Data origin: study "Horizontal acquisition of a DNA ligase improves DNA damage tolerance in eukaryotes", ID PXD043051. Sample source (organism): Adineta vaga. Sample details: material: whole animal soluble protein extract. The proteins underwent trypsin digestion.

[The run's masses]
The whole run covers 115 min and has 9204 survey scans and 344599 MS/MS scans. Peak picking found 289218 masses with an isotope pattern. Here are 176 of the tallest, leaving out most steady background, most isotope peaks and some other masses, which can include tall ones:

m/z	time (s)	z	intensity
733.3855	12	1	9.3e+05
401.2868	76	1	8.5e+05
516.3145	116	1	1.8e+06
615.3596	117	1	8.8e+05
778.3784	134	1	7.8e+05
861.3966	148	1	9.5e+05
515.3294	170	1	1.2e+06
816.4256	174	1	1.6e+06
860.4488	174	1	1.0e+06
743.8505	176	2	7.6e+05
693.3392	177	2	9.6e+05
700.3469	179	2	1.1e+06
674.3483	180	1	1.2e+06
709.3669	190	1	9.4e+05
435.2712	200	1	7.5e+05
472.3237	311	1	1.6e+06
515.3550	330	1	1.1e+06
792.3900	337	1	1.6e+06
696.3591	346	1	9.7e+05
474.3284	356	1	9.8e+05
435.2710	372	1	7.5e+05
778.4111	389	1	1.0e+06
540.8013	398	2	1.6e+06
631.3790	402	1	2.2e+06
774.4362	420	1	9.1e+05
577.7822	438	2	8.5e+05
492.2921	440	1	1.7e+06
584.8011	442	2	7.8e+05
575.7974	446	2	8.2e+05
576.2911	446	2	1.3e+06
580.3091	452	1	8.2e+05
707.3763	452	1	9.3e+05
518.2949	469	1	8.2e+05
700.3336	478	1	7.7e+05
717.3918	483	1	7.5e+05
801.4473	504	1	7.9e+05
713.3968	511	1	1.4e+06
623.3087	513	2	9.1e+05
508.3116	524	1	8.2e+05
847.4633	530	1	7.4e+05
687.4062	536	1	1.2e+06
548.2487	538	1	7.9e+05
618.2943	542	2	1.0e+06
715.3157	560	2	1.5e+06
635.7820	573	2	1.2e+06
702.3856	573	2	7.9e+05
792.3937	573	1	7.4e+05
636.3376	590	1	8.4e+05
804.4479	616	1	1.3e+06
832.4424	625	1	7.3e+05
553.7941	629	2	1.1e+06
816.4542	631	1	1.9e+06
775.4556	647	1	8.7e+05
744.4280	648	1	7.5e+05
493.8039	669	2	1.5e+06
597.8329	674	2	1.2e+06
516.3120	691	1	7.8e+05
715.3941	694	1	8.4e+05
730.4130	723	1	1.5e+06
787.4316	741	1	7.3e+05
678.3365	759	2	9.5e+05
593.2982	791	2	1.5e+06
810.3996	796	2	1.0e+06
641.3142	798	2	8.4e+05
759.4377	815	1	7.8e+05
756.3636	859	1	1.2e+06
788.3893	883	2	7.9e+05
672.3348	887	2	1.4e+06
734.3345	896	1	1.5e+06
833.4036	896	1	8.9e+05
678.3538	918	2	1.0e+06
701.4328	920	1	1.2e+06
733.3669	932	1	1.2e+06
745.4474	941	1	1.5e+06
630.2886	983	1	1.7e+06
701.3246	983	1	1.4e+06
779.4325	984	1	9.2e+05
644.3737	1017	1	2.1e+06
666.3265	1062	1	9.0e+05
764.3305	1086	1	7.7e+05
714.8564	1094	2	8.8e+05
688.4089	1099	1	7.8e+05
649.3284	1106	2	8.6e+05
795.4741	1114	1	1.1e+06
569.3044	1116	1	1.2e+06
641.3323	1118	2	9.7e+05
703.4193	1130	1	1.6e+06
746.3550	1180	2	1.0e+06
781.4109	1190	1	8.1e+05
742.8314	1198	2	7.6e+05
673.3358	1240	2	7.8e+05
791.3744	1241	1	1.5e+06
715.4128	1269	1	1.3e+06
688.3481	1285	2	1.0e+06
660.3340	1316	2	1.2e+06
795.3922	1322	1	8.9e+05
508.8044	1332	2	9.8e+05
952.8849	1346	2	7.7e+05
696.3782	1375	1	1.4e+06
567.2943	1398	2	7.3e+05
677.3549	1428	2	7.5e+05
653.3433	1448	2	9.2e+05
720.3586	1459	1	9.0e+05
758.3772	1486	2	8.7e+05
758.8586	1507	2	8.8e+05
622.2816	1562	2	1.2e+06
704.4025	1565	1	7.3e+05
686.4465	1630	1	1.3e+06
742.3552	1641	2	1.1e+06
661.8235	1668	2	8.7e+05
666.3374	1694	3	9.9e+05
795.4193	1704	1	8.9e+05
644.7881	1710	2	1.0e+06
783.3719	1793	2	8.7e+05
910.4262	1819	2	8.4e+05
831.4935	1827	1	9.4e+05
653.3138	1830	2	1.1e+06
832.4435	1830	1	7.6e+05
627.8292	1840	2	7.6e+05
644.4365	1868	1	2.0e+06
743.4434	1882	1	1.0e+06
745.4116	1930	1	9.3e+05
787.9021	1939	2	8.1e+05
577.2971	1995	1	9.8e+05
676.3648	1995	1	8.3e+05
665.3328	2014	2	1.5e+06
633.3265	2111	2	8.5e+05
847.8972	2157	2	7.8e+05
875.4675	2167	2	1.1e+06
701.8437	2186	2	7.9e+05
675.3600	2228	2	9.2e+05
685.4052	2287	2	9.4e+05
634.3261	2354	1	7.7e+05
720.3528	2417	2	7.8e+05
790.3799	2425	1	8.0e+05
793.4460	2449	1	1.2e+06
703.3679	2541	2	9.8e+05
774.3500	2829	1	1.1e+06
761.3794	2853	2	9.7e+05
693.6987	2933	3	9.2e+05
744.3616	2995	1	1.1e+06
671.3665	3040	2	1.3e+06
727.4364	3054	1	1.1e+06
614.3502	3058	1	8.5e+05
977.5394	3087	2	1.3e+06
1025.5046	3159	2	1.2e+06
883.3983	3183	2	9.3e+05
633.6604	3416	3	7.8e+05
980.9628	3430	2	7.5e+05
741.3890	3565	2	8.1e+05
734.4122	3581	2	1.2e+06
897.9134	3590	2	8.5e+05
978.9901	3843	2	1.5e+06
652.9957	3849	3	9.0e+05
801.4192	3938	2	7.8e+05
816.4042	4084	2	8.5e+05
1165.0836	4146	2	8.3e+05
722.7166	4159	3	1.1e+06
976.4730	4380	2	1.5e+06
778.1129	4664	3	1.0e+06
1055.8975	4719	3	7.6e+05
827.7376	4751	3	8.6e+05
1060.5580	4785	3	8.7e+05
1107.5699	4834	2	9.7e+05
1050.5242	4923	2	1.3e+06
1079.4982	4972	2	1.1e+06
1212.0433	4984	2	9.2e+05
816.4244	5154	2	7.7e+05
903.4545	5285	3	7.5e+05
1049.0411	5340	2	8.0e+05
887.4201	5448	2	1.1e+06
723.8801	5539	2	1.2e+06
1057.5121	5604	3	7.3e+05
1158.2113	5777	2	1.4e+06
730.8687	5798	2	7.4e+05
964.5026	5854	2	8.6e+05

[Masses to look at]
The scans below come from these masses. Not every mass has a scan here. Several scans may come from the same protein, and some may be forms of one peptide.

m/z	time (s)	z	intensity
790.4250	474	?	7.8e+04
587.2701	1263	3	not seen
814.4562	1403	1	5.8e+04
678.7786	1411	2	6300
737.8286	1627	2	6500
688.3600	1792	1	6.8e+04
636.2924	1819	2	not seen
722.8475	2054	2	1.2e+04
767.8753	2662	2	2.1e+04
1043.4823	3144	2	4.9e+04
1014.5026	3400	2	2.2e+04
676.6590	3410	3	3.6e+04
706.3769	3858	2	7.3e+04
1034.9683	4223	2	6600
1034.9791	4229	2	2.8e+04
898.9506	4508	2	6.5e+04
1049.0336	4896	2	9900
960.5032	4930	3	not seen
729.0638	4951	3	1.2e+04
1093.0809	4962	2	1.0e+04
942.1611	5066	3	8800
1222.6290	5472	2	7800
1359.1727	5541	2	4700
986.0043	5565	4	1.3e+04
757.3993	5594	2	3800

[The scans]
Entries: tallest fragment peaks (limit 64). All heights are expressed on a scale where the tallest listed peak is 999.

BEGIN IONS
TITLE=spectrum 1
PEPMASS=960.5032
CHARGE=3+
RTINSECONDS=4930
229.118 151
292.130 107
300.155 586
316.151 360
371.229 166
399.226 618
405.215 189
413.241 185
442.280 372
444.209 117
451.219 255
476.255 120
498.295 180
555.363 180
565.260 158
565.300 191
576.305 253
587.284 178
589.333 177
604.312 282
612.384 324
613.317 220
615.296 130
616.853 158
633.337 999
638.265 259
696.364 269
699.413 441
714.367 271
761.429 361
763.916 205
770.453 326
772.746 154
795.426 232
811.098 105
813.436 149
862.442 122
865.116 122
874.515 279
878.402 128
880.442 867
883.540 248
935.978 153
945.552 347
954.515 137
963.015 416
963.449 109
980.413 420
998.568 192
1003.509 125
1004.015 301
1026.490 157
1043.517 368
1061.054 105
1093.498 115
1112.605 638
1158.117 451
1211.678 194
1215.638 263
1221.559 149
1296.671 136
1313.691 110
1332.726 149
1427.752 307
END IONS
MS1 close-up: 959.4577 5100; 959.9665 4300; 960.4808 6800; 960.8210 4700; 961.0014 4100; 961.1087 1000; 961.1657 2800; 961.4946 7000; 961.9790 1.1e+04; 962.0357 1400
Candidate sequences: {"STVYNPVLHFTC[Carbamidomethyl]LDSSIAIKPVFDR": "probable"}
Source protein: General transcription and DNA repair factor IIH helicase subunit XPD (EDS130_LOCUS30264, A0A815D8G0, Adineta ricciae)
Labelled peaks:
* 451.219 = b4
* 565.260 = b5
* 616.853 = y11^2+
* 633.337 = y5
* 761.429 = y6
* 874.515 = y7
* 945.552 = y8
* 1003.509 = y17^2+
* 1158.117 = y20^2+
* 1296.671 = y22^2+

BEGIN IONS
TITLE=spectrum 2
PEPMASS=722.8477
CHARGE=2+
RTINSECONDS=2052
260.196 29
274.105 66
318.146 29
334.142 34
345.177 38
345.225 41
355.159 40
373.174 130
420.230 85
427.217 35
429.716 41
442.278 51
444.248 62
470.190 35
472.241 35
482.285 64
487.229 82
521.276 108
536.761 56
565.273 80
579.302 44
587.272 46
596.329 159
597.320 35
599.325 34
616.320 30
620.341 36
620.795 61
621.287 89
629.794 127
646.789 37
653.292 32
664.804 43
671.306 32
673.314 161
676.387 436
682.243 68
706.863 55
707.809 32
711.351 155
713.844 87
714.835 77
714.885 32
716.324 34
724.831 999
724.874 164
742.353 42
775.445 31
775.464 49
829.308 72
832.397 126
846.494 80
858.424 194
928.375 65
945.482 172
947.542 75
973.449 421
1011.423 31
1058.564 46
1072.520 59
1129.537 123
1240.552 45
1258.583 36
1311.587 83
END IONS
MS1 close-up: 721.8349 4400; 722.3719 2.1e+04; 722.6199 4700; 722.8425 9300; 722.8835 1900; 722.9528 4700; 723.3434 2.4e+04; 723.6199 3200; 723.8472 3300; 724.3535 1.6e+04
Candidate sequences: {"VSEGVDFDNHLGR": "secure"}
Source protein: General transcription and DNA repair factor IIH helicase subunit XPD (EDS130_LOCUS30264, A0A815D8G0, Adineta ricciae)
Labelled peaks:
* 274.105 = int(SEG)
* 345.177 = a4
* 345.225 = y3
* 355.159 = b4-H2O
* 373.174 = b4
* 429.716 = y7^2+
* 444.248 = a5
* 472.241 = b5
* 482.285 = y4
* 487.229 = y8^2+
* 536.761 = y9^2+
* 565.273 = y10^2+
* 579.302 = y5-NH3
* 587.272 = b6
* 596.329 = y5
* 620.795 = y11-H2O^2+
* 621.287 = y11-NH3^2+
* 629.794 = y11^2+
* 664.804 = y12-NH3^2+
* 673.314 = y12^2+
* 711.351 = y6
* 713.844 = precursor-H2O^2+
* 716.324 = b7-H2O
* 858.424 = y7
* 973.449 = y8
* 1072.520 = y9
* 1129.537 = y10
* 1258.583 = y11

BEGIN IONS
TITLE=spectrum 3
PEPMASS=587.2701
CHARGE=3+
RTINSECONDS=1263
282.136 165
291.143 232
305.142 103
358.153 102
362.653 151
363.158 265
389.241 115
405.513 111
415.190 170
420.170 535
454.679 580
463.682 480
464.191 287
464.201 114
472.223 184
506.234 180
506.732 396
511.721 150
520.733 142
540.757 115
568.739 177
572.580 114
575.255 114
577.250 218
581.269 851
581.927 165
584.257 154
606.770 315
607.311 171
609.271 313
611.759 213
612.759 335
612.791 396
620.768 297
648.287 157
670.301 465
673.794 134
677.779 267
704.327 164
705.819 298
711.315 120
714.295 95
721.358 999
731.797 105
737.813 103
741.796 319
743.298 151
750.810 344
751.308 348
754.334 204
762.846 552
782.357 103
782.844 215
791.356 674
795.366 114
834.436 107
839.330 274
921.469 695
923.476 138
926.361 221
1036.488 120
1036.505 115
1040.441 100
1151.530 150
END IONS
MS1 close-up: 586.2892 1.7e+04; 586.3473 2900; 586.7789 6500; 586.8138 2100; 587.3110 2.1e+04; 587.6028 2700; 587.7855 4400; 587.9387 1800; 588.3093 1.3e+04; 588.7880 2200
Candidate sequences: {"EREGHDDSINSMEIK": "secure"}
Source protein: Formimidoyltransferase-cyclodeaminase (EDS130_LOCUS10964, A0A814BE42, Adineta ricciae)
Labelled peaks:
* 305.142 = b5^2+
* 362.653 = b6^2+
* 389.241 = y3
* 415.190 = b3
* 420.170 = b7^2+
* 454.679 = b8-H2O^2+
* 463.682 = b8^2+
* 472.223 = b4
* 511.721 = b9-NH3^2+
* 568.739 = b10-NH3^2+
* 577.250 = b10^2+
* 581.269 = precursor-H2O^3+
* 607.311 = y5
* 609.271 = b5
* 611.759 = b11-H2O^2+
* 620.768 = b11^2+
* 677.779 = b12-NH3^2+
* 704.327 = y6-NH3
* 721.358 = y6
* 737.813 = y13^2+
* 741.796 = b13-H2O^2+
* 750.810 = b13^2+
* 751.308 = b13^2+ M+1
* 834.436 = y7
* 839.330 = b7
* 921.469 = y8
* 926.361 = b8
* 1036.505 = y9
* 1151.530 = y10

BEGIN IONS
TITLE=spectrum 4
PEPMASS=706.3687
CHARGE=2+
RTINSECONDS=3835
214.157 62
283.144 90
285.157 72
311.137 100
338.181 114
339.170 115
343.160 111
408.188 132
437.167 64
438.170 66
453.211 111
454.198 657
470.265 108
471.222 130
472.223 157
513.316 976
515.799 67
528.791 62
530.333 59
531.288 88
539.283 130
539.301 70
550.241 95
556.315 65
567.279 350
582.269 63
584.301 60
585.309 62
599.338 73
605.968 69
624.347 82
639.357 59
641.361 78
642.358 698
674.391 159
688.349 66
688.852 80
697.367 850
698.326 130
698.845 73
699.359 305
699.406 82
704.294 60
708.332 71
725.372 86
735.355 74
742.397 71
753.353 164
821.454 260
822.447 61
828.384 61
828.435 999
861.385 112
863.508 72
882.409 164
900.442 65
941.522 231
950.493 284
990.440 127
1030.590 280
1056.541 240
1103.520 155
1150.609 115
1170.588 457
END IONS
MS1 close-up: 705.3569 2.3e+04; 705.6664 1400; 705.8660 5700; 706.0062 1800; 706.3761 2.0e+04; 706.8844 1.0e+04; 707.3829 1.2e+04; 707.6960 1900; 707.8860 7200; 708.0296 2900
Candidate sequences: {"QINDLWEPLQR": "secure"}
Source protein: Formimidoyltransferase-cyclodeaminase (EDS130_LOCUS10964, A0A814BE42, Adineta ricciae)
Labelled peaks:
* 214.157 = a2
* 338.181 = b3-H2O
* 339.170 = b3-NH3
* 343.160 = int(IND)
* 453.211 = b4-H2O
* 454.198 = b4-NH3
* 471.222 = b4
* 513.316 = y4
* 567.279 = b5-NH3
* 584.301 = b5
* 624.347 = y5-H2O
* 642.358 = y5
* 697.367 = precursor-H2O^2+
* 753.353 = b6-NH3
* 828.435 = y6
* 882.409 = b7-NH3
* 941.522 = y7
* 1056.541 = y8
* 1170.588 = y9

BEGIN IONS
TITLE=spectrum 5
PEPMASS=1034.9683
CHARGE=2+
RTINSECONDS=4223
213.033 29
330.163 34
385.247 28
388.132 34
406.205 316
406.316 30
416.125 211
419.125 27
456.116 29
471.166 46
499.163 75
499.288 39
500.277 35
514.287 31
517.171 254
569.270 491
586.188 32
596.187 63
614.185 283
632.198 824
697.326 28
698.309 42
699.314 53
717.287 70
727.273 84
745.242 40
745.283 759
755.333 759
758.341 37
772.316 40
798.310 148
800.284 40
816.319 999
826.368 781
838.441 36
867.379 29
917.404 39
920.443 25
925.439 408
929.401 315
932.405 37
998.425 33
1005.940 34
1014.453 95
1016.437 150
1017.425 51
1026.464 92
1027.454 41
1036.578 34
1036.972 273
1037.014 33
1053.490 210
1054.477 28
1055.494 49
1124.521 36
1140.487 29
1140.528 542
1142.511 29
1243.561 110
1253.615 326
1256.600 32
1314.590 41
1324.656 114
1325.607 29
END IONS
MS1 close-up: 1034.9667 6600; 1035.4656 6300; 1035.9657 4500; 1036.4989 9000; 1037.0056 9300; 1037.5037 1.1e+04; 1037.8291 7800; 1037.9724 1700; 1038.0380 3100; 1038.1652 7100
Candidate sequences: {"C[Carbamidomethyl]SGQ[Ammonia-loss]TDLALSQVAGEYGSSR": "favoured"}
Source protein: Inositol-1-monophosphatase (IZO911_LOCUS26197, A0A818KVT1, Adineta steineri), if the peptide is right
Labelled peaks:
* 330.163 = int(TDL)
* 385.247 = int(LALS)
* 406.205 = y4
* 416.125 = b4
* 499.163 = b5-H2O
* 517.171 = b5
* 569.270 = y5
* 614.185 = b6-H2O
* 632.198 = b6
* 698.309 = y6
* 717.287 = a7
* 727.273 = b7-H2O
* 745.283 = b7
* 755.333 = y7
* 798.310 = b8-H2O
* 816.319 = b8
* 826.368 = y8
* 925.439 = y9
* 929.401 = b9
* 998.425 = b10-H2O
* 1016.437 = b10
* 1026.464 = precursor-NH3^2+
* 1053.490 = y10
* 1140.528 = y11
* 1243.561 = b12
* 1253.615 = y12
* 1314.590 = b13
* 1324.656 = y13

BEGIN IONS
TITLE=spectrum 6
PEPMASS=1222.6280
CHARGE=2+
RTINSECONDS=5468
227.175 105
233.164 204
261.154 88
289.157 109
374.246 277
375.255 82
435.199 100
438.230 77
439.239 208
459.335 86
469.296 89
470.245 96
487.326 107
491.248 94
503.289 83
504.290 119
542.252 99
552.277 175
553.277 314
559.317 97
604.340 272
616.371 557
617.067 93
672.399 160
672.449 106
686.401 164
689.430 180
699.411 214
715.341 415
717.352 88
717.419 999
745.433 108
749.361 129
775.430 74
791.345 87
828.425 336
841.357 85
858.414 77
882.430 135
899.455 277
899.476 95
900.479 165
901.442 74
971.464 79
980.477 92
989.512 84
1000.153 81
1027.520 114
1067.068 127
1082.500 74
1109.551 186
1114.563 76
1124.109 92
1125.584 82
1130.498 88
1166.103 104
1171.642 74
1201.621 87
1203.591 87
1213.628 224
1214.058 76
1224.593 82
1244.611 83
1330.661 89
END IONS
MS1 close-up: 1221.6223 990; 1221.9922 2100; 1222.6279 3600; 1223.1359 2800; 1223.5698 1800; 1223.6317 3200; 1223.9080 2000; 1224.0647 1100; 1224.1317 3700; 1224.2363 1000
Candidate sequences: {"LLFIETPDSVETSLALYNYQK": "secure"}
Source protein: General transcription and DNA repair factor IIH helicase subunit XPD (EDS130_LOCUS30264, A0A815D8G0, Adineta ricciae)
Labelled peaks:
* 227.175 = b2
* 374.246 = b3
* 438.230 = y3
* 459.335 = a4
* 487.326 = b4
* 491.248 = int(FIET)
* 503.289 = int(LFIE)
* 552.277 = y4
* 616.371 = b5
* 699.411 = b6-H2O
* 715.341 = y5
* 717.419 = b6
* 828.425 = y6
* 882.430 = y7-NH3
* 899.455 = y7
* 1109.551 = y19^2+
* 1166.103 = y20^2+
* 1213.628 = precursor-H2O^2+

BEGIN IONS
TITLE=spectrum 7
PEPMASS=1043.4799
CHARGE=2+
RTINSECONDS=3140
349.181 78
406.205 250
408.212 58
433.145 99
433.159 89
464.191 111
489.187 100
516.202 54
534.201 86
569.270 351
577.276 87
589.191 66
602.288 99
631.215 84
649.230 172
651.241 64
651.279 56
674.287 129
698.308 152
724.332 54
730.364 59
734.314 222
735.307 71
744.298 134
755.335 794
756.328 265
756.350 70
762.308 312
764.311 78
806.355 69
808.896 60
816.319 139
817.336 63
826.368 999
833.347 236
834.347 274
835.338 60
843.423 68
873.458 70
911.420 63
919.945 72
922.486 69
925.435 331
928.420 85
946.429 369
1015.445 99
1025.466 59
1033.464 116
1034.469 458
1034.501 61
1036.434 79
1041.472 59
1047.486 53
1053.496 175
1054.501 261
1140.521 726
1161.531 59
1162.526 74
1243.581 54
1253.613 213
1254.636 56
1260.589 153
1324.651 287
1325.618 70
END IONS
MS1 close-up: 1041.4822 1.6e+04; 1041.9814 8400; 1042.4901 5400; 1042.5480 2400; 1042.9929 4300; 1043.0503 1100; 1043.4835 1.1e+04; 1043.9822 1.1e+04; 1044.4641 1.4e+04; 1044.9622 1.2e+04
Candidate sequences: {"C[Carbamidomethyl]SGQTDLALSQVAGEYGSSR": "secure"}
Source protein: Inositol-1-monophosphatase (IZO911_LOCUS26197, A0A818KVT1, Adineta steineri)
Labelled peaks:
* 349.181 = y3
* 406.205 = y4
* 433.145 = b4
* 534.201 = b5
* 569.270 = y5
* 631.215 = b6-H2O
* 649.230 = b6
* 698.308 = y6
* 734.314 = a7
* 744.298 = b7-H2O
* 755.335 = y7
* 762.308 = b7
* 816.319 = b8-NH3
* 826.368 = y8
* 833.347 = b8
* 911.420 = y18-NH3^2+
* 919.945 = y18^2+
* 925.435 = y9
* 928.420 = b9-H2O
* 946.429 = b9
* 1015.445 = b10-H2O
* 1033.464 = b10
* 1034.469 = precursor-H2O^2+
* 1053.496 = y10
* 1140.521 = y11
* 1161.531 = b11
* 1162.526 = b11 M+1
* 1243.581 = b12-NH3
* 1253.613 = y12
* 1260.589 = b12
* 1324.651 = y13

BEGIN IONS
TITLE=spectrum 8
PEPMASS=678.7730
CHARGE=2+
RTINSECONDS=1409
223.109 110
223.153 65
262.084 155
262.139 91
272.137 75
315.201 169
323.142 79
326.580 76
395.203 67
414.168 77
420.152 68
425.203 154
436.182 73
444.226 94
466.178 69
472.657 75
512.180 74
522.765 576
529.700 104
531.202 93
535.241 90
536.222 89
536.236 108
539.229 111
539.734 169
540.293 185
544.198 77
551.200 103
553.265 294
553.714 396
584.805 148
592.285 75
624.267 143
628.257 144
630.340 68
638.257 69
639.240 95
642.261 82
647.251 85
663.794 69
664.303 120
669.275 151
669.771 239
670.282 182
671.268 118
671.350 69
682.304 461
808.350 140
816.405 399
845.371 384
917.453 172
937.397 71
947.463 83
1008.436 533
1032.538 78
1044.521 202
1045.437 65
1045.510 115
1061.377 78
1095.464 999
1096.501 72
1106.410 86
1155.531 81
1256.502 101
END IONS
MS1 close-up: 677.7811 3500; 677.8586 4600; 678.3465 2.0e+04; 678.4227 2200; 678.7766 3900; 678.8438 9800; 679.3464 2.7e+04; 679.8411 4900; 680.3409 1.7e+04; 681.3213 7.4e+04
Candidate sequences: {"TC[Carbamidomethyl]SYYEQYDK": "secure"}
Source protein: General transcription and DNA repair factor IIH helicase subunit XPD (EDS130_LOCUS30264, A0A815D8G0, Adineta ricciae)
Labelled peaks:
* 262.084 = b2
* 262.139 = y2
* 414.168 = int(SYY)
* 425.203 = y3
* 512.180 = b4
* 535.241 = y4-H2O
* 536.236 = y4-NH3
* 539.229 = y8-H2O^2+
* 553.265 = y4
* 628.257 = y9^2+
* 664.303 = y5-H2O
* 669.771 = precursor-H2O^2+
* 682.304 = y5
* 845.371 = y6
* 1008.436 = y7
* 1095.464 = y8

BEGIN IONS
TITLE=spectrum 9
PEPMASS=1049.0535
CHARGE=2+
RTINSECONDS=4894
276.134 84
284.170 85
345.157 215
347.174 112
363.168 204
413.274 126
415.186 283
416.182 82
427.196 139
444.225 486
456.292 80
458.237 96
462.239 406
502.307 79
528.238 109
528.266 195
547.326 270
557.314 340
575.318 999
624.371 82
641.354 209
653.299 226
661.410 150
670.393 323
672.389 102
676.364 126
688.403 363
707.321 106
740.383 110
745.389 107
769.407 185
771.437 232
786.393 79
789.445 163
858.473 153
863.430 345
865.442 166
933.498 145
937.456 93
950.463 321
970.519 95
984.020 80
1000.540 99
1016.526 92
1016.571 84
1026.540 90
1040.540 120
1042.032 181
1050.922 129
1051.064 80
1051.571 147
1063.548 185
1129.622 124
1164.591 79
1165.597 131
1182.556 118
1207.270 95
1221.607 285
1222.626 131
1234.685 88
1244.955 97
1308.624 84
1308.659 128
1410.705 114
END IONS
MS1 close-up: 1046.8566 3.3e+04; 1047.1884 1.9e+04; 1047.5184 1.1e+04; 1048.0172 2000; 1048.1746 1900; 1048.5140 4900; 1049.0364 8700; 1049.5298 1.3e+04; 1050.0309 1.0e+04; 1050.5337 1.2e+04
Candidate sequences: {"FQSVIITSGTLSPIDMYPK": "secure"}
Source protein: General transcription and DNA repair factor IIH helicase subunit XPD (EDS130_LOCUS30264, A0A815D8G0, Adineta ricciae)
Labelled peaks:
* 276.134 = b2
* 345.157 = b3-H2O
* 363.168 = b3
* 413.274 = int(SVII)
* 444.225 = b4-H2O
* 462.239 = b4
* 547.326 = a5
* 557.314 = b5-H2O
* 575.318 = b5
* 653.299 = y5
* 670.393 = b6-H2O
* 688.403 = b6
* 771.437 = b7-H2O
* 789.445 = b7
* 858.473 = b8-H2O
* 863.430 = y7
* 933.498 = b9
* 950.463 = y8
* 1016.526 = b10-H2O
* 1040.540 = precursor-NH3^2+
* 1063.548 = y9
* 1129.622 = b11-H2O
* 1164.591 = y10
* 1221.607 = y11
* 1234.685 = b12
* 1308.659 = y12

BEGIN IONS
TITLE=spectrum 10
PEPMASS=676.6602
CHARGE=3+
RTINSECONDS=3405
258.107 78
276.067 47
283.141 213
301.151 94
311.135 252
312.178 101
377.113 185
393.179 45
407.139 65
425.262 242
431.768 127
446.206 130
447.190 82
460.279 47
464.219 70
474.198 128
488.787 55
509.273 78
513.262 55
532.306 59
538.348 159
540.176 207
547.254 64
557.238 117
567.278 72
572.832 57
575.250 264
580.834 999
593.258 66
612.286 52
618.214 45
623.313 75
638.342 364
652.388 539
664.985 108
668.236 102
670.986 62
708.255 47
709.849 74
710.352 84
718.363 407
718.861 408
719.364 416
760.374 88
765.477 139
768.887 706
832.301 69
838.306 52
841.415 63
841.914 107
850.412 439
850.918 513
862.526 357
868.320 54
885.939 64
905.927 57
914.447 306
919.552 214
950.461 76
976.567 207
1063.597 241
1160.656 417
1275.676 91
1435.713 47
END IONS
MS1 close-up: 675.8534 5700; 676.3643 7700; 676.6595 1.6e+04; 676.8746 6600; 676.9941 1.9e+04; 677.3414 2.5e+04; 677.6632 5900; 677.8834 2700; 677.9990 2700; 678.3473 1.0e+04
Candidate sequences: {"EAGAYTC[Carbamidomethyl]DPSGGPLNLLHR": "secure"}
Source protein: Inositol-1-monophosphatase (IZO911_LOCUS26197, A0A818KVT1, Adineta steineri)
Labelled peaks:
* 258.107 = b3
* 276.067 = int(C[Carbamidomethyl]D)
* 311.135 = b4-H2O
* 312.178 = y2
* 377.113 = int(TC[Carbamidomethyl]D)
* 393.179 = int(GAYT)
* 425.262 = y3
* 431.768 = y7^2+
* 460.279 = y8^2+
* 474.198 = b5-H2O
* 488.787 = y9^2+
* 509.273 = int(PSGGPL)
* 532.306 = y10^2+
* 538.348 = y4
* 540.176 = int(YTC[Carbamidomethyl]D)
* 575.250 = b6-H2O
* 580.834 = y11^2+
* 593.258 = b6
* 638.342 = y12^2+
* 652.388 = y5
* 670.986 = precursor-NH3^3+
* 709.849 = y13-NH3^2+
* 710.352 = y13-NH3^2+ M+1
* 718.363 = y13^2+
* 718.861 = y13^2+ M+1
* 719.364 = y13^2+ M+2
* 760.374 = y14-NH3^2+
* 765.477 = y6
* 768.887 = y14^2+
* 841.415 = y15-H2O^2+
* 841.914 = y15-NH3^2+
* 850.412 = y15^2+
* 850.918 = y15^2+ M+1
* 862.526 = y7
* 868.320 = b8
* 885.939 = y16^2+
* 905.927 = y17-NH3^2+
* 914.447 = y17^2+
* 919.552 = y8
* 976.567 = y9
* 1063.597 = y10
* 1160.656 = y11
* 1275.676 = y12
* 1435.713 = y13

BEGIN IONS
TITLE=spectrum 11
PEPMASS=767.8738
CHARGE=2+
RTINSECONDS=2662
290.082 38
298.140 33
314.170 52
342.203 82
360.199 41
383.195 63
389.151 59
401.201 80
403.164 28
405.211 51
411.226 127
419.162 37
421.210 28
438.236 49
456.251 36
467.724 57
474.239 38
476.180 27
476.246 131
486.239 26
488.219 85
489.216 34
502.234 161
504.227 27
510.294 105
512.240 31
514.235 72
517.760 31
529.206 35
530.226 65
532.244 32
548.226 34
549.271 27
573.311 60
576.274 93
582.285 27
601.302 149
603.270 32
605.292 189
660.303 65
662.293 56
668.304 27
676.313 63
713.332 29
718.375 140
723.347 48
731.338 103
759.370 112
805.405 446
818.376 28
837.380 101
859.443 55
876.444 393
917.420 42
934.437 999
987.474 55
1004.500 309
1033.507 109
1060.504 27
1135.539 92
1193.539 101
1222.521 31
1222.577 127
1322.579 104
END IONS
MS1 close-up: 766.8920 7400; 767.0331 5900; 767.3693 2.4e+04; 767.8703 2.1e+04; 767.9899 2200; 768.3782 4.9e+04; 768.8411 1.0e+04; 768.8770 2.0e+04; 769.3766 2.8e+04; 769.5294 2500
Candidate sequences: {"VIEC[Carbamidomethyl]VPNFSEGQR": "secure"}
Source protein: Formimidoyltransferase-cyclodeaminase (EDS130_LOCUS10964, A0A814BE42, Adineta ricciae)
Labelled peaks:
* 342.203 = b3
* 360.199 = y3
* 389.151 = int(EC[Carbamidomethyl]V)
* 403.164 = int(IEC[Carbamidomethyl])
* 467.724 = y8^2+
* 474.239 = a4
* 502.234 = b4
* 573.311 = a5
* 576.274 = y5
* 601.302 = b5
* 723.347 = y6
* 837.380 = y7
* 917.420 = y8-NH3
* 934.437 = y8
* 1033.507 = y9
* 1193.539 = y10
* 1322.579 = y11
Probable co-eluting peptide: ALESMQASLEAETR/2 at m/z 768.37, with b3 314.170, b4 401.201, y3 405.211, y4 476.246, b5 532.244, y5 605.292, b6 660.303, y6 718.375, b7 731.338, y7 805.405, b8 818.376, y8 876.444, y9 1004.500, b10 1060.504, y10 1135.539, y11 1222.577

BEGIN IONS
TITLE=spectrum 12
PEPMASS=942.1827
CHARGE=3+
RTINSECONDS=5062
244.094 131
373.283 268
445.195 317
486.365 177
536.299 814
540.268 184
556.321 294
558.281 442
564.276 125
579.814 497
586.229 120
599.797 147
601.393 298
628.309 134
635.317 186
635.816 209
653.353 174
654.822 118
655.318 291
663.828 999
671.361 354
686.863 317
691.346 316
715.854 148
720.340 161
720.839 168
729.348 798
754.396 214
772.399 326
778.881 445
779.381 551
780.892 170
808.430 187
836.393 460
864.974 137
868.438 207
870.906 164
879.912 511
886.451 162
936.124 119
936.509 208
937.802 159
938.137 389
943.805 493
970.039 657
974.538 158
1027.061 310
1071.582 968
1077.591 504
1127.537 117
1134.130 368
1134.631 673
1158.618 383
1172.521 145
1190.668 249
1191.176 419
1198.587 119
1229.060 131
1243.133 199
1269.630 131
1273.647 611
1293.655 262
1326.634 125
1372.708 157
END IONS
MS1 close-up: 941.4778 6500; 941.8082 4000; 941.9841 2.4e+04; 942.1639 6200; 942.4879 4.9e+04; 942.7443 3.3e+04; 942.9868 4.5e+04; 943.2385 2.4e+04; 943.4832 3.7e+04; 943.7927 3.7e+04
Candidate sequences: {"ETDVILTNPILPEHVLQENIPGNIR": "probable"}
Source protein: General transcription and DNA repair factor IIH helicase subunit XPD (EDS130_LOCUS30264, A0A815D8G0, Adineta ricciae)
Labelled peaks:
* 445.195 = b4
* 540.268 = b5-H2O
* 556.321 = y5
* 558.281 = b5
* 653.353 = b6-H2O
* 671.361 = b6
* 686.863 = y12-NH3^2+
* 754.396 = b7-H2O
* 808.430 = y14^2+
* 864.974 = y15^2+
* 868.438 = b8-H2O
* 886.451 = b8
* 936.509 = precursor-NH3^3+
* 970.039 = y17^2+
* 1027.061 = y18^2+
* 1077.591 = y19^2+
* 1134.130 = y20^2+
* 1134.631 = y20^2+ M+1
* 1190.668 = y21^2+
* 1191.176 = y21^2+ M+1

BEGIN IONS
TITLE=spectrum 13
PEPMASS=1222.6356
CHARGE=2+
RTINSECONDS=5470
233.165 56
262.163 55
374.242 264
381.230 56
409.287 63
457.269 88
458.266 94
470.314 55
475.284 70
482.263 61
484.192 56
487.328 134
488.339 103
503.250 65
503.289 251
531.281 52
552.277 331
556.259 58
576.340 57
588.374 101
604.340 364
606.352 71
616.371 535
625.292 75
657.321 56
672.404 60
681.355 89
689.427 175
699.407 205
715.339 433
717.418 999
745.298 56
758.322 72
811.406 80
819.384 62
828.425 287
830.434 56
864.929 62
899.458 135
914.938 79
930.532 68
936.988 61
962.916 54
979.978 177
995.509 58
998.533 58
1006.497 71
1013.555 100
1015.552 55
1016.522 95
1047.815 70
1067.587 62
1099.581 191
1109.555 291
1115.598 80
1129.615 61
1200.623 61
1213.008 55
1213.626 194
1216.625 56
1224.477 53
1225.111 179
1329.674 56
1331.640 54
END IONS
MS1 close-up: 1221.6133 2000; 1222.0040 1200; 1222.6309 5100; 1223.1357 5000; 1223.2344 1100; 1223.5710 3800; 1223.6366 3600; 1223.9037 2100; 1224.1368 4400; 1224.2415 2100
The same precursor as scan 6 and at about the same time. Shared peaks include that scan's b4, b5, b6, y4, y5, y6, y7 and y19^2+.
Candidate sequences: {"LLFIETPDSVETSLALYNYQK": "secure"}
Source protein: General transcription and DNA repair factor IIH helicase subunit XPD (EDS130_LOCUS30264, A0A815D8G0, Adineta ricciae)
Labelled peaks:
* 374.242 = b3
* 487.328 = b4
* 503.289 = int(LFIE)
* 552.277 = y4
* 588.374 = a5
* 616.371 = b5
* 689.427 = a6
* 699.407 = b6-H2O
* 715.339 = y5
* 717.418 = b6
* 811.406 = y6-NH3
* 828.425 = y6
* 899.458 = y7
* 995.509 = y8-NH3
* 1016.522 = b9
* 1099.581 = y9
* 1109.555 = y19^2+
* 1115.598 = b10
* 1200.623 = y10
* 1213.626 = precursor-H2O^2+
* 1329.674 = y11

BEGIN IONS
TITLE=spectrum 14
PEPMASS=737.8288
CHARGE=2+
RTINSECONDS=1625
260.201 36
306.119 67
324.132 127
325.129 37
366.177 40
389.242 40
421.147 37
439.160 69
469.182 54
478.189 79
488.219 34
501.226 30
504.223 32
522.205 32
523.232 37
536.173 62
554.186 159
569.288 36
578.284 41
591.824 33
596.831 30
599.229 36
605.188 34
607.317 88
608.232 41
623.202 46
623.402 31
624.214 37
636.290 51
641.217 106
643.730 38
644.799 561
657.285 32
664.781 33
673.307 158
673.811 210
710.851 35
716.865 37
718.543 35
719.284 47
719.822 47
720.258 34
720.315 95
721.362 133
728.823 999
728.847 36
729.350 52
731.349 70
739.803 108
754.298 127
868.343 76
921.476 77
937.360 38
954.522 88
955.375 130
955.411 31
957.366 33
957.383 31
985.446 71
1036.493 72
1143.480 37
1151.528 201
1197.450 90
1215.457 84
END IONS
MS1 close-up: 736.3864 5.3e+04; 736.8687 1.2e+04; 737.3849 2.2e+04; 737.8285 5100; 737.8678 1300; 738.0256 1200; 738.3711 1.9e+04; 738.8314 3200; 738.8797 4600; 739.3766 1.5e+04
Against scan 3, this peptide measures about 285.15 Da lighter. The peaks in common include scan 3's y3, y5, y6, y8, y9 and y10. Moved by the same mass, divided by the ion's charge: scan 3's b5 to 324.132 (b3 here), b7 to 554.186 (b5 here), b8 to 641.217 (b6 here), b11^2+ to 478.189 (b9^2+ here), b13^2+ to 608.232 (b11^2+ here).
Candidate sequences: {"EGHDDSINSMEIK": "secure"}
Source protein: Formimidoyltransferase-cyclodeaminase (EDS130_LOCUS10964, A0A814BE42, Adineta ricciae)
Labelled peaks:
* 260.201 = y2
* 306.119 = b3-H2O
* 324.132 = b3
* 389.242 = y3
* 421.147 = b4-H2O
* 439.160 = b4
* 469.182 = b9-H2O^2+
* 478.189 = b9^2+
* 536.173 = b5-H2O
* 554.186 = b5
* 599.229 = b11-H2O^2+
* 607.317 = y5
* 608.232 = b11^2+
* 623.202 = b6-H2O
* 636.290 = y11-NH3^2+
* 641.217 = b6
* 644.799 = y11^2+
* 664.781 = b12^2+
* 673.307 = y12^2+
* 673.811 = y12^2+ M+1
* 721.362 = y6
* 728.823 = precursor-H2O^2+
* 754.298 = b7
* 868.343 = b8
* 921.476 = y8
* 937.360 = b9-H2O
* 955.375 = b9
* 1036.493 = y9
* 1151.528 = y10
* 1197.450 = b11-H2O
* 1215.457 = b11

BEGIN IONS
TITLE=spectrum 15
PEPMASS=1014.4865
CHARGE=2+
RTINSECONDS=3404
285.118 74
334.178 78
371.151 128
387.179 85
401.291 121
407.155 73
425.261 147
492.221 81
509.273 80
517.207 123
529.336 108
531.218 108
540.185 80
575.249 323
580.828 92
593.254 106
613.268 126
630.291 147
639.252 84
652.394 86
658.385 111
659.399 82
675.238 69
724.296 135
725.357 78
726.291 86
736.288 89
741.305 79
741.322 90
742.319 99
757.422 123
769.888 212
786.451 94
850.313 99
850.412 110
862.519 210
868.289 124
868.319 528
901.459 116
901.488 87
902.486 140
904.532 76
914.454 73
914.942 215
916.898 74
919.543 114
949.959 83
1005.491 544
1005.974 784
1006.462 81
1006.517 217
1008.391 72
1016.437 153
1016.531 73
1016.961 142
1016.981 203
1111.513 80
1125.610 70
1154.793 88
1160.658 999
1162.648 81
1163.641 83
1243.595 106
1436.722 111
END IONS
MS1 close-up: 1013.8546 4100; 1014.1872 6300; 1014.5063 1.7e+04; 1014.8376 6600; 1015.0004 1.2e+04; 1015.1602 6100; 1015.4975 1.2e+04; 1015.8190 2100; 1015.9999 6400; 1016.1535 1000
Same neutral mass as scan 10, at another charge and at about the same time. The peaks in common include that scan's b8, y3, y5, y7, y8, y11, y11^2+ and y15^2+.
Candidate sequences: {"EAGAYTC[Carbamidomethyl]DPSGGPLNLLHR": "secure"}
Source protein: Inositol-1-monophosphatase (IZO911_LOCUS26197, A0A818KVT1, Adineta steineri)
Labelled peaks:
* 425.261 = y3
* 509.273 = int(PSGGPL)
* 575.249 = b6-H2O
* 580.828 = y11^2+
* 593.254 = b6
* 652.394 = y5
* 850.412 = y15^2+
* 862.519 = y7
* 868.319 = b8
* 919.543 = y8
* 949.959 = y18^2+
* 1005.974 = precursor-NH3^2+
* 1160.658 = y11

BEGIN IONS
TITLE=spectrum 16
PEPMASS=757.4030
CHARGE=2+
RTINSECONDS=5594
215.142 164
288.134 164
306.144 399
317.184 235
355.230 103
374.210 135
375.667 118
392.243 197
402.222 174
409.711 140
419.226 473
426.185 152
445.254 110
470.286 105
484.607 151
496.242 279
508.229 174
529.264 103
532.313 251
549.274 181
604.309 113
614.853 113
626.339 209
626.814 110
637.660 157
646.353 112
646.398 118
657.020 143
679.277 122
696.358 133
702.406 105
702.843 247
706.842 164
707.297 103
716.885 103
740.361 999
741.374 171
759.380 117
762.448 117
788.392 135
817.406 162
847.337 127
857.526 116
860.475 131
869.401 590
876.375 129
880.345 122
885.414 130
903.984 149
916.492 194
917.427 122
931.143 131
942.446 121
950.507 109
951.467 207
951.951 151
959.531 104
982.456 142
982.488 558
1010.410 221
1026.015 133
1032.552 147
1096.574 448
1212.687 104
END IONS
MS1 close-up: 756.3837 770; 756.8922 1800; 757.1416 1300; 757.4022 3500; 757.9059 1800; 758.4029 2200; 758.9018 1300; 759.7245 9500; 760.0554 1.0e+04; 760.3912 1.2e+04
Candidate sequences: {"GFTLIIEPFFDSK": "probable"}
Source protein: General transcription and DNA repair factor IIH helicase subunit XPD (EDS130_LOCUS30264, A0A815D8G0, Adineta ricciae)
Labelled peaks:
* 288.134 = b3-H2O
* 306.144 = b3
* 419.226 = b4
* 496.242 = y4
* 532.313 = b5
* 646.353 = y11-H2O^2+
* 740.361 = y6
* 869.401 = y7
* 982.488 = y8

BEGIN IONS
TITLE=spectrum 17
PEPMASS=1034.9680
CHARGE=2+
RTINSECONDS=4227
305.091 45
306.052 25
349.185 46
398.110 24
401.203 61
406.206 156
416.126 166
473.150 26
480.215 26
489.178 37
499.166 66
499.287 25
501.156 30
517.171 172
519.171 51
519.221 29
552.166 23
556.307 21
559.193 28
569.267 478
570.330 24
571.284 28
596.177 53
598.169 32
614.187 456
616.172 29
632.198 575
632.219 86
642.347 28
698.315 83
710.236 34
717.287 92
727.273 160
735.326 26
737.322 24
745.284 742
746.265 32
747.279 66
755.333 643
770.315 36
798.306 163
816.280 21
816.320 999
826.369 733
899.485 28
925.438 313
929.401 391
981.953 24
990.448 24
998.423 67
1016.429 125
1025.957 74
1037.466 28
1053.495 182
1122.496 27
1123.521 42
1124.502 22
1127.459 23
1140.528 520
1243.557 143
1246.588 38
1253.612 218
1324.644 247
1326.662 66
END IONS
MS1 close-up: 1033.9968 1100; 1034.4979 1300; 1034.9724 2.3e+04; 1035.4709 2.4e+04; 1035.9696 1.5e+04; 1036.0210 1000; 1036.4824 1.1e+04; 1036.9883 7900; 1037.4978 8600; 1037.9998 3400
Relative to scan 7, this peptide measures about 17.02 Da lighter. Shared peaks include that scan's y6, y7, y8, y9, y10, y11, y12 and y13. Shifted by that mass: scan 7's b4 to 416.126, b5 to 517.171, b6 to 632.198, b7 to 745.284, b8 to 816.320.
Candidate sequences: {"C[Carbamidomethyl]SGQ[Ammonia-loss]TDLALSQVAGEYGSSR": "favoured"}
Source protein: Inositol-1-monophosphatase (IZO911_LOCUS26197, A0A818KVT1, Adineta steineri), if the peptide is right
Labelled peaks:
* 305.091 = b3
* 349.185 = y3
* 398.110 = b4-H2O
* 401.203 = int(TDLA)
* 406.206 = y4
* 416.126 = b4
* 489.178 = a5
* 499.166 = b5-H2O
* 517.171 = b5
* 569.267 = y5
* 614.187 = b6-H2O
* 632.198 = b6
* 698.315 = y6
* 717.287 = a7
* 727.273 = b7-H2O
* 737.322 = y7-H2O
* 745.284 = b7
* 755.333 = y7
* 798.306 = b8-H2O
* 816.320 = b8
* 826.369 = y8
* 925.438 = y9
* 929.401 = b9
* 998.423 = b10-H2O
* 1016.429 = b10
* 1025.957 = precursor-H2O^2+
* 1053.495 = y10
* 1127.459 = b11-NH3
* 1140.528 = y11
* 1243.557 = b12
* 1253.612 = y12
* 1324.644 = y13

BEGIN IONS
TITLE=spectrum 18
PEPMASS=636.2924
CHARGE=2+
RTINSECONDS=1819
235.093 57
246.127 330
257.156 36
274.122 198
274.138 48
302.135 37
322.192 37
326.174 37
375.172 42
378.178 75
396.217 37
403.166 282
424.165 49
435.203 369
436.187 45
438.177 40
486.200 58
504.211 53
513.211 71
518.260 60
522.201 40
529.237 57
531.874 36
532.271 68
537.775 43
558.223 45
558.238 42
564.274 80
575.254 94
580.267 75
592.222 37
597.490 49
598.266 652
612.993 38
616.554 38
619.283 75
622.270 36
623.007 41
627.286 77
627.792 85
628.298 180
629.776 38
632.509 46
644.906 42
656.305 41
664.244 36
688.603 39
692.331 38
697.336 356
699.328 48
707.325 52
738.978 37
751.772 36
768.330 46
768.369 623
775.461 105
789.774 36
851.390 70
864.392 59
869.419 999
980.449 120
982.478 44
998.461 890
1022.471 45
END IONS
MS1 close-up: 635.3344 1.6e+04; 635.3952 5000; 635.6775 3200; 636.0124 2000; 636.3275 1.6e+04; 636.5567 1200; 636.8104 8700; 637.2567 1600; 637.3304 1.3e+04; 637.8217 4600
Candidate sequences: {"C[Carbamidomethyl]LETAVYGAC[Carbamidomethyl]K": "secure"}
Source protein: a variant or close relative of Formimidoyltransferase-cyclodeaminase (EDS130_LOCUS10964, A0A814BE42, Adineta ricciae)
Labelled peaks:
* 246.127 = a2
* 274.122 = b2
* 302.135 = int(ETA)
* 375.172 = a3
* 378.178 = y3
* 403.166 = b3
* 435.203 = y4
* 486.200 = b4-H2O
* 504.211 = b4
* 575.254 = b5
* 598.266 = y5
* 627.286 = precursor-H2O^2+
* 627.792 = precursor-H2O^2+ M+1
* 656.305 = b6-H2O
* 697.336 = y6
* 768.369 = y7
* 869.419 = y8
* 980.449 = y9-H2O
* 998.461 = y9

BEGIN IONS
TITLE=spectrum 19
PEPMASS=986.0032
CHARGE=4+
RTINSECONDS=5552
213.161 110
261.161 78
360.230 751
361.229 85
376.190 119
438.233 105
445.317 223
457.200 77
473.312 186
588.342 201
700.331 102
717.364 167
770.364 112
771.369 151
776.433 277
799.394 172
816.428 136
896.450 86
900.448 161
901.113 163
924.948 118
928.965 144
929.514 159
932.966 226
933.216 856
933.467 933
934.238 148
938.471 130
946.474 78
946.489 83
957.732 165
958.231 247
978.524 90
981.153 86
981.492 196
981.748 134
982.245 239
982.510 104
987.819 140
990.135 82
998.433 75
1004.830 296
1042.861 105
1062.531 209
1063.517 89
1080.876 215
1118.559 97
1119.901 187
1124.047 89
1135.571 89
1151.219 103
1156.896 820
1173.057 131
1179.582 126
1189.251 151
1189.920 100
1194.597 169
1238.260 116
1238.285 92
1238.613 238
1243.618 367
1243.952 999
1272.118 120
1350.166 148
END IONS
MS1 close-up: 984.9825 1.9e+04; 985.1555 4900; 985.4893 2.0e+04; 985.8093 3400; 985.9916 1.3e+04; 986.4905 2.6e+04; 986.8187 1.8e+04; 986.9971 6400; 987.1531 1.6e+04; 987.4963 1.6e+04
Candidate sequences: no reliable match

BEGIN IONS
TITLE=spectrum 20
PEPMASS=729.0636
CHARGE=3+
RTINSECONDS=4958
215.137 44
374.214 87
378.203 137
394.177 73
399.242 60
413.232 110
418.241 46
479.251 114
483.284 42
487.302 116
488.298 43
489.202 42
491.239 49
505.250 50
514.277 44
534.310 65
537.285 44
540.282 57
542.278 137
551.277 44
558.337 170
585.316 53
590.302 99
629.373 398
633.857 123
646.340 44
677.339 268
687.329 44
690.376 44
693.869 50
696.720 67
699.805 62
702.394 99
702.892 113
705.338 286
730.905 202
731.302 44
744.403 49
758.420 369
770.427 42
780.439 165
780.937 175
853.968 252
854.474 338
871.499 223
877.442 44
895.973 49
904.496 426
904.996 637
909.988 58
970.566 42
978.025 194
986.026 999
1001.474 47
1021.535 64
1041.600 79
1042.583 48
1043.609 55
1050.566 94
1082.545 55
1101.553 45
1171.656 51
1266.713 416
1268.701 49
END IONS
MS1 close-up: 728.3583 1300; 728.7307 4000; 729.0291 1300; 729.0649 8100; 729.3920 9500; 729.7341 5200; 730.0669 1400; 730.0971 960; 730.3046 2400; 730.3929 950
Candidate sequences: {"TIYTFVGHPQAVIEAALAAGR": "secure"}
Source protein: Formimidoyltransferase-cyclodeaminase (EDS130_LOCUS10964, A0A814BE42, Adineta ricciae)
Labelled peaks:
* 215.137 = b2
* 374.214 = y4
* 378.203 = b3
* 479.251 = b4
* 487.302 = y5
* 558.337 = y6
* 629.373 = y7
* 633.857 = y13^2+
* 693.869 = y14-NH3^2+
* 702.394 = y14^2+
* 702.892 = y14^2+ M+1
* 730.905 = y15^2+
* 758.420 = y8
* 780.439 = y16^2+
* 780.937 = y16^2+ M+1
* 853.968 = y17^2+
* 854.474 = y9-NH3
* 871.499 = y9
* 895.973 = y18-NH3^2+
* 904.496 = y18^2+
* 904.996 = y18^2+ M+1
* 970.566 = y10
* 986.026 = y19^2+
* 1041.600 = y11
* 1042.583 = y20^2+
* 1266.713 = y13

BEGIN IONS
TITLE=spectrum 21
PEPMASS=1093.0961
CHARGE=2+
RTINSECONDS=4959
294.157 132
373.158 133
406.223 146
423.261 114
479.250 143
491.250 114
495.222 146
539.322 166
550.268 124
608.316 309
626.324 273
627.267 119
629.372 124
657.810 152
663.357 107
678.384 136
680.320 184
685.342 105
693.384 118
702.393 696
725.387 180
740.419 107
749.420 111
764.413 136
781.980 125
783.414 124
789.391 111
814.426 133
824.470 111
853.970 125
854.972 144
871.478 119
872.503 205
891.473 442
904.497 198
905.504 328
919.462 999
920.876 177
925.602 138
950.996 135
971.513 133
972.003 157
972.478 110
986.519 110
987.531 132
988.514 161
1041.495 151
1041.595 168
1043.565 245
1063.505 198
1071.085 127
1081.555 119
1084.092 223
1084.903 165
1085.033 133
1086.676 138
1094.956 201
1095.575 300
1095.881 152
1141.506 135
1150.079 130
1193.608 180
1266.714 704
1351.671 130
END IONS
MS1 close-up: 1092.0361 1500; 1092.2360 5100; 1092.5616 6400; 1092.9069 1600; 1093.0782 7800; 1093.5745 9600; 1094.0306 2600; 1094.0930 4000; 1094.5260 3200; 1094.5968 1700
The same neutral mass as scan 20, in a different charge state and at about the same time. Recurring here: scan 20's b4, y7, y11, y13, y14^2+, y17^2+ and y18^2+.
Candidate sequences: {"TIYTFVGHPQAVIEAALAAGR": "secure"}
Source protein: Formimidoyltransferase-cyclodeaminase (EDS130_LOCUS10964, A0A814BE42, Adineta ricciae)
Labelled peaks:
* 294.157 = int(VGH)
* 479.250 = b4
* 608.316 = b11^2+
* 626.324 = b5
* 629.372 = y7
* 693.384 = y14-H2O^2+
* 702.393 = y14^2+
* 725.387 = b6
* 814.426 = b15^2+
* 853.970 = y17^2+
* 891.473 = a8
* 904.497 = y18^2+
* 919.462 = b8
* 1041.595 = y11
* 1084.092 = precursor-H2O^2+
* 1266.714 = y13

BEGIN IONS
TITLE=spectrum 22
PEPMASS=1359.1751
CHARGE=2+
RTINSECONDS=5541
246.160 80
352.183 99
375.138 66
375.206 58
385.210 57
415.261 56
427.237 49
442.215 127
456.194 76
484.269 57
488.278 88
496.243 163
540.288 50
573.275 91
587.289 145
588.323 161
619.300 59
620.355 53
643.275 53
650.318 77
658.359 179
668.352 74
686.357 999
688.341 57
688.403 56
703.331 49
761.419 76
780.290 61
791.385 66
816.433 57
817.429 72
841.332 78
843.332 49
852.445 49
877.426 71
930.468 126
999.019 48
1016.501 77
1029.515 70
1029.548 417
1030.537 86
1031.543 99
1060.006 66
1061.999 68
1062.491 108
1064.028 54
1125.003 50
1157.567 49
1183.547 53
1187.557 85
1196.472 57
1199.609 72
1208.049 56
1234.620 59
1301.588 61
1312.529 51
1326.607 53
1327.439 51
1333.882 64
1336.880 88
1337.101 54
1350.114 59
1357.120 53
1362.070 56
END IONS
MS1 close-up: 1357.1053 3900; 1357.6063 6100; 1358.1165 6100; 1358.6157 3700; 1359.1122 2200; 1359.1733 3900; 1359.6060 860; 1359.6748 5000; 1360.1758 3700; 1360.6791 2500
Candidate sequences: {"IGAMDVVPFVPVQNATMADC[Carbamidomethyl]IEIAR": "probable"}
Source protein: Formimidoyltransferase-cyclodeaminase (EDS130_LOCUS10964, A0A814BE42, Adineta ricciae)
Labelled peaks:
* 246.160 = y2
* 375.138 = int(GAMD)
* 488.278 = y4
* 587.289 = b6
* 658.359 = a7
* 668.352 = b7-H2O
* 686.357 = b7
* 930.468 = b9
* 1016.501 = y18^2+
* 1029.548 = b10

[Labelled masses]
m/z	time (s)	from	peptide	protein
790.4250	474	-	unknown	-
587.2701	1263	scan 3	EREGHDDSINSMEIK	Formimidoyltransferase-cyclodeaminase (A0A814BE42)
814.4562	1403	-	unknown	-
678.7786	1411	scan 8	TC[Carbamidomethyl]SYYEQYDK	General transcription and DNA repair factor IIH helicase subunit XPD (A0A815D8G0)
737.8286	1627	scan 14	EGHDDSINSMEIK	Formimidoyltransferase-cyclodeaminase (A0A814BE42)
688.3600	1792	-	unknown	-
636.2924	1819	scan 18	C[Carbamidomethyl]LETAVYGAC[Carbamidomethyl]K	a variant or close relative of Formimidoyltransferase-cyclodeaminase (A0A814BE42)
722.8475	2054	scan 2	VSEGVDFDNHLGR	General transcription and DNA repair factor IIH helicase subunit XPD (A0A815D8G0)
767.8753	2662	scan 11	VIEC[Carbamidomethyl]VPNFSEGQR	Formimidoyltransferase-cyclodeaminase (A0A814BE42)
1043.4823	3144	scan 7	C[Carbamidomethyl]SGQTDLALSQVAGEYGSSR	Inositol-1-monophosphatase (A0A818KVT1)
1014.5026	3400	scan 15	EAGAYTC[Carbamidomethyl]DPSGGPLNLLHR	Inositol-1-monophosphatase (A0A818KVT1)
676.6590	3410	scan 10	EAGAYTC[Carbamidomethyl]DPSGGPLNLLHR	Inositol-1-monophosphatase (A0A818KVT1)
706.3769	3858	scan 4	QINDLWEPLQR	Formimidoyltransferase-cyclodeaminase (A0A814BE42)
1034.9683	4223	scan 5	C[Carbamidomethyl]SGQ[Ammonia-loss]TDLALSQVAGEYGSSR (uncertain)	Inositol-1-monophosphatase (A0A818KVT1), if the peptide is right
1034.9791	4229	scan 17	C[Carbamidomethyl]SGQ[Ammonia-loss]TDLALSQVAGEYGSSR (uncertain)	Inositol-1-monophosphatase (A0A818KVT1), if the peptide is right
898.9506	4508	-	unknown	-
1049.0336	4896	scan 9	FQSVIITSGTLSPIDMYPK	General transcription and DNA repair factor IIH helicase subunit XPD (A0A815D8G0)
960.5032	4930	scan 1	STVYNPVLHFTC[Carbamidomethyl]LDSSIAIKPVFDR	General transcription and DNA repair factor IIH helicase subunit XPD (A0A815D8G0)
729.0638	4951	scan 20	TIYTFVGHPQAVIEAALAAGR	Formimidoyltransferase-cyclodeaminase (A0A814BE42)
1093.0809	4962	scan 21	TIYTFVGHPQAVIEAALAAGR	Formimidoyltransferase-cyclodeaminase (A0A814BE42)
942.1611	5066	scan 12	ETDVILTNPILPEHVLQENIPGNIR	General transcription and DNA repair factor IIH helicase subunit XPD (A0A815D8G0)
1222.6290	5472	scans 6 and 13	LLFIETPDSVETSLALYNYQK	General transcription and DNA repair factor IIH helicase subunit XPD (A0A815D8G0)
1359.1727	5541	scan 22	IGAMDVVPFVPVQNATMADC[Carbamidomethyl]IEIAR	Formimidoyltransferase-cyclodeaminase (A0A814BE42)
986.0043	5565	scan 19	unknown	-
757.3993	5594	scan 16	GFTLIIEPFFDSK	General transcription and DNA repair factor IIH helicase subunit XPD (A0A815D8G0)

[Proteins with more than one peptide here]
- Scans 1, 2, 6, 8, 9, 12, 13 and 16: 7 peptides of General transcription and DNA repair factor IIH helicase subunit XPD (EDS130_LOCUS30264, A0A815D8G0, Adineta ricciae). These scans cover residues 154-163, 300-324, 413-469, 566-586 and 604-616 of its 760 residues.
- Scans 3, 4, 11, 14, 18, 20, 21 and 22: 7 peptides of Formimidoyltransferase-cyclodeaminase (EDS130_LOCUS10964, A0A814BE42, Adineta ricciae) or of its close relatives.
- Scans 7, 10 and 15: 2 peptides of Inositol-1-monophosphatase (IZO911_LOCUS26197, A0A818KVT1, Adineta steineri). These scans cover residues 149-168 and 230-248 of its 274 residues. Scans 5 and 17 may belong here too.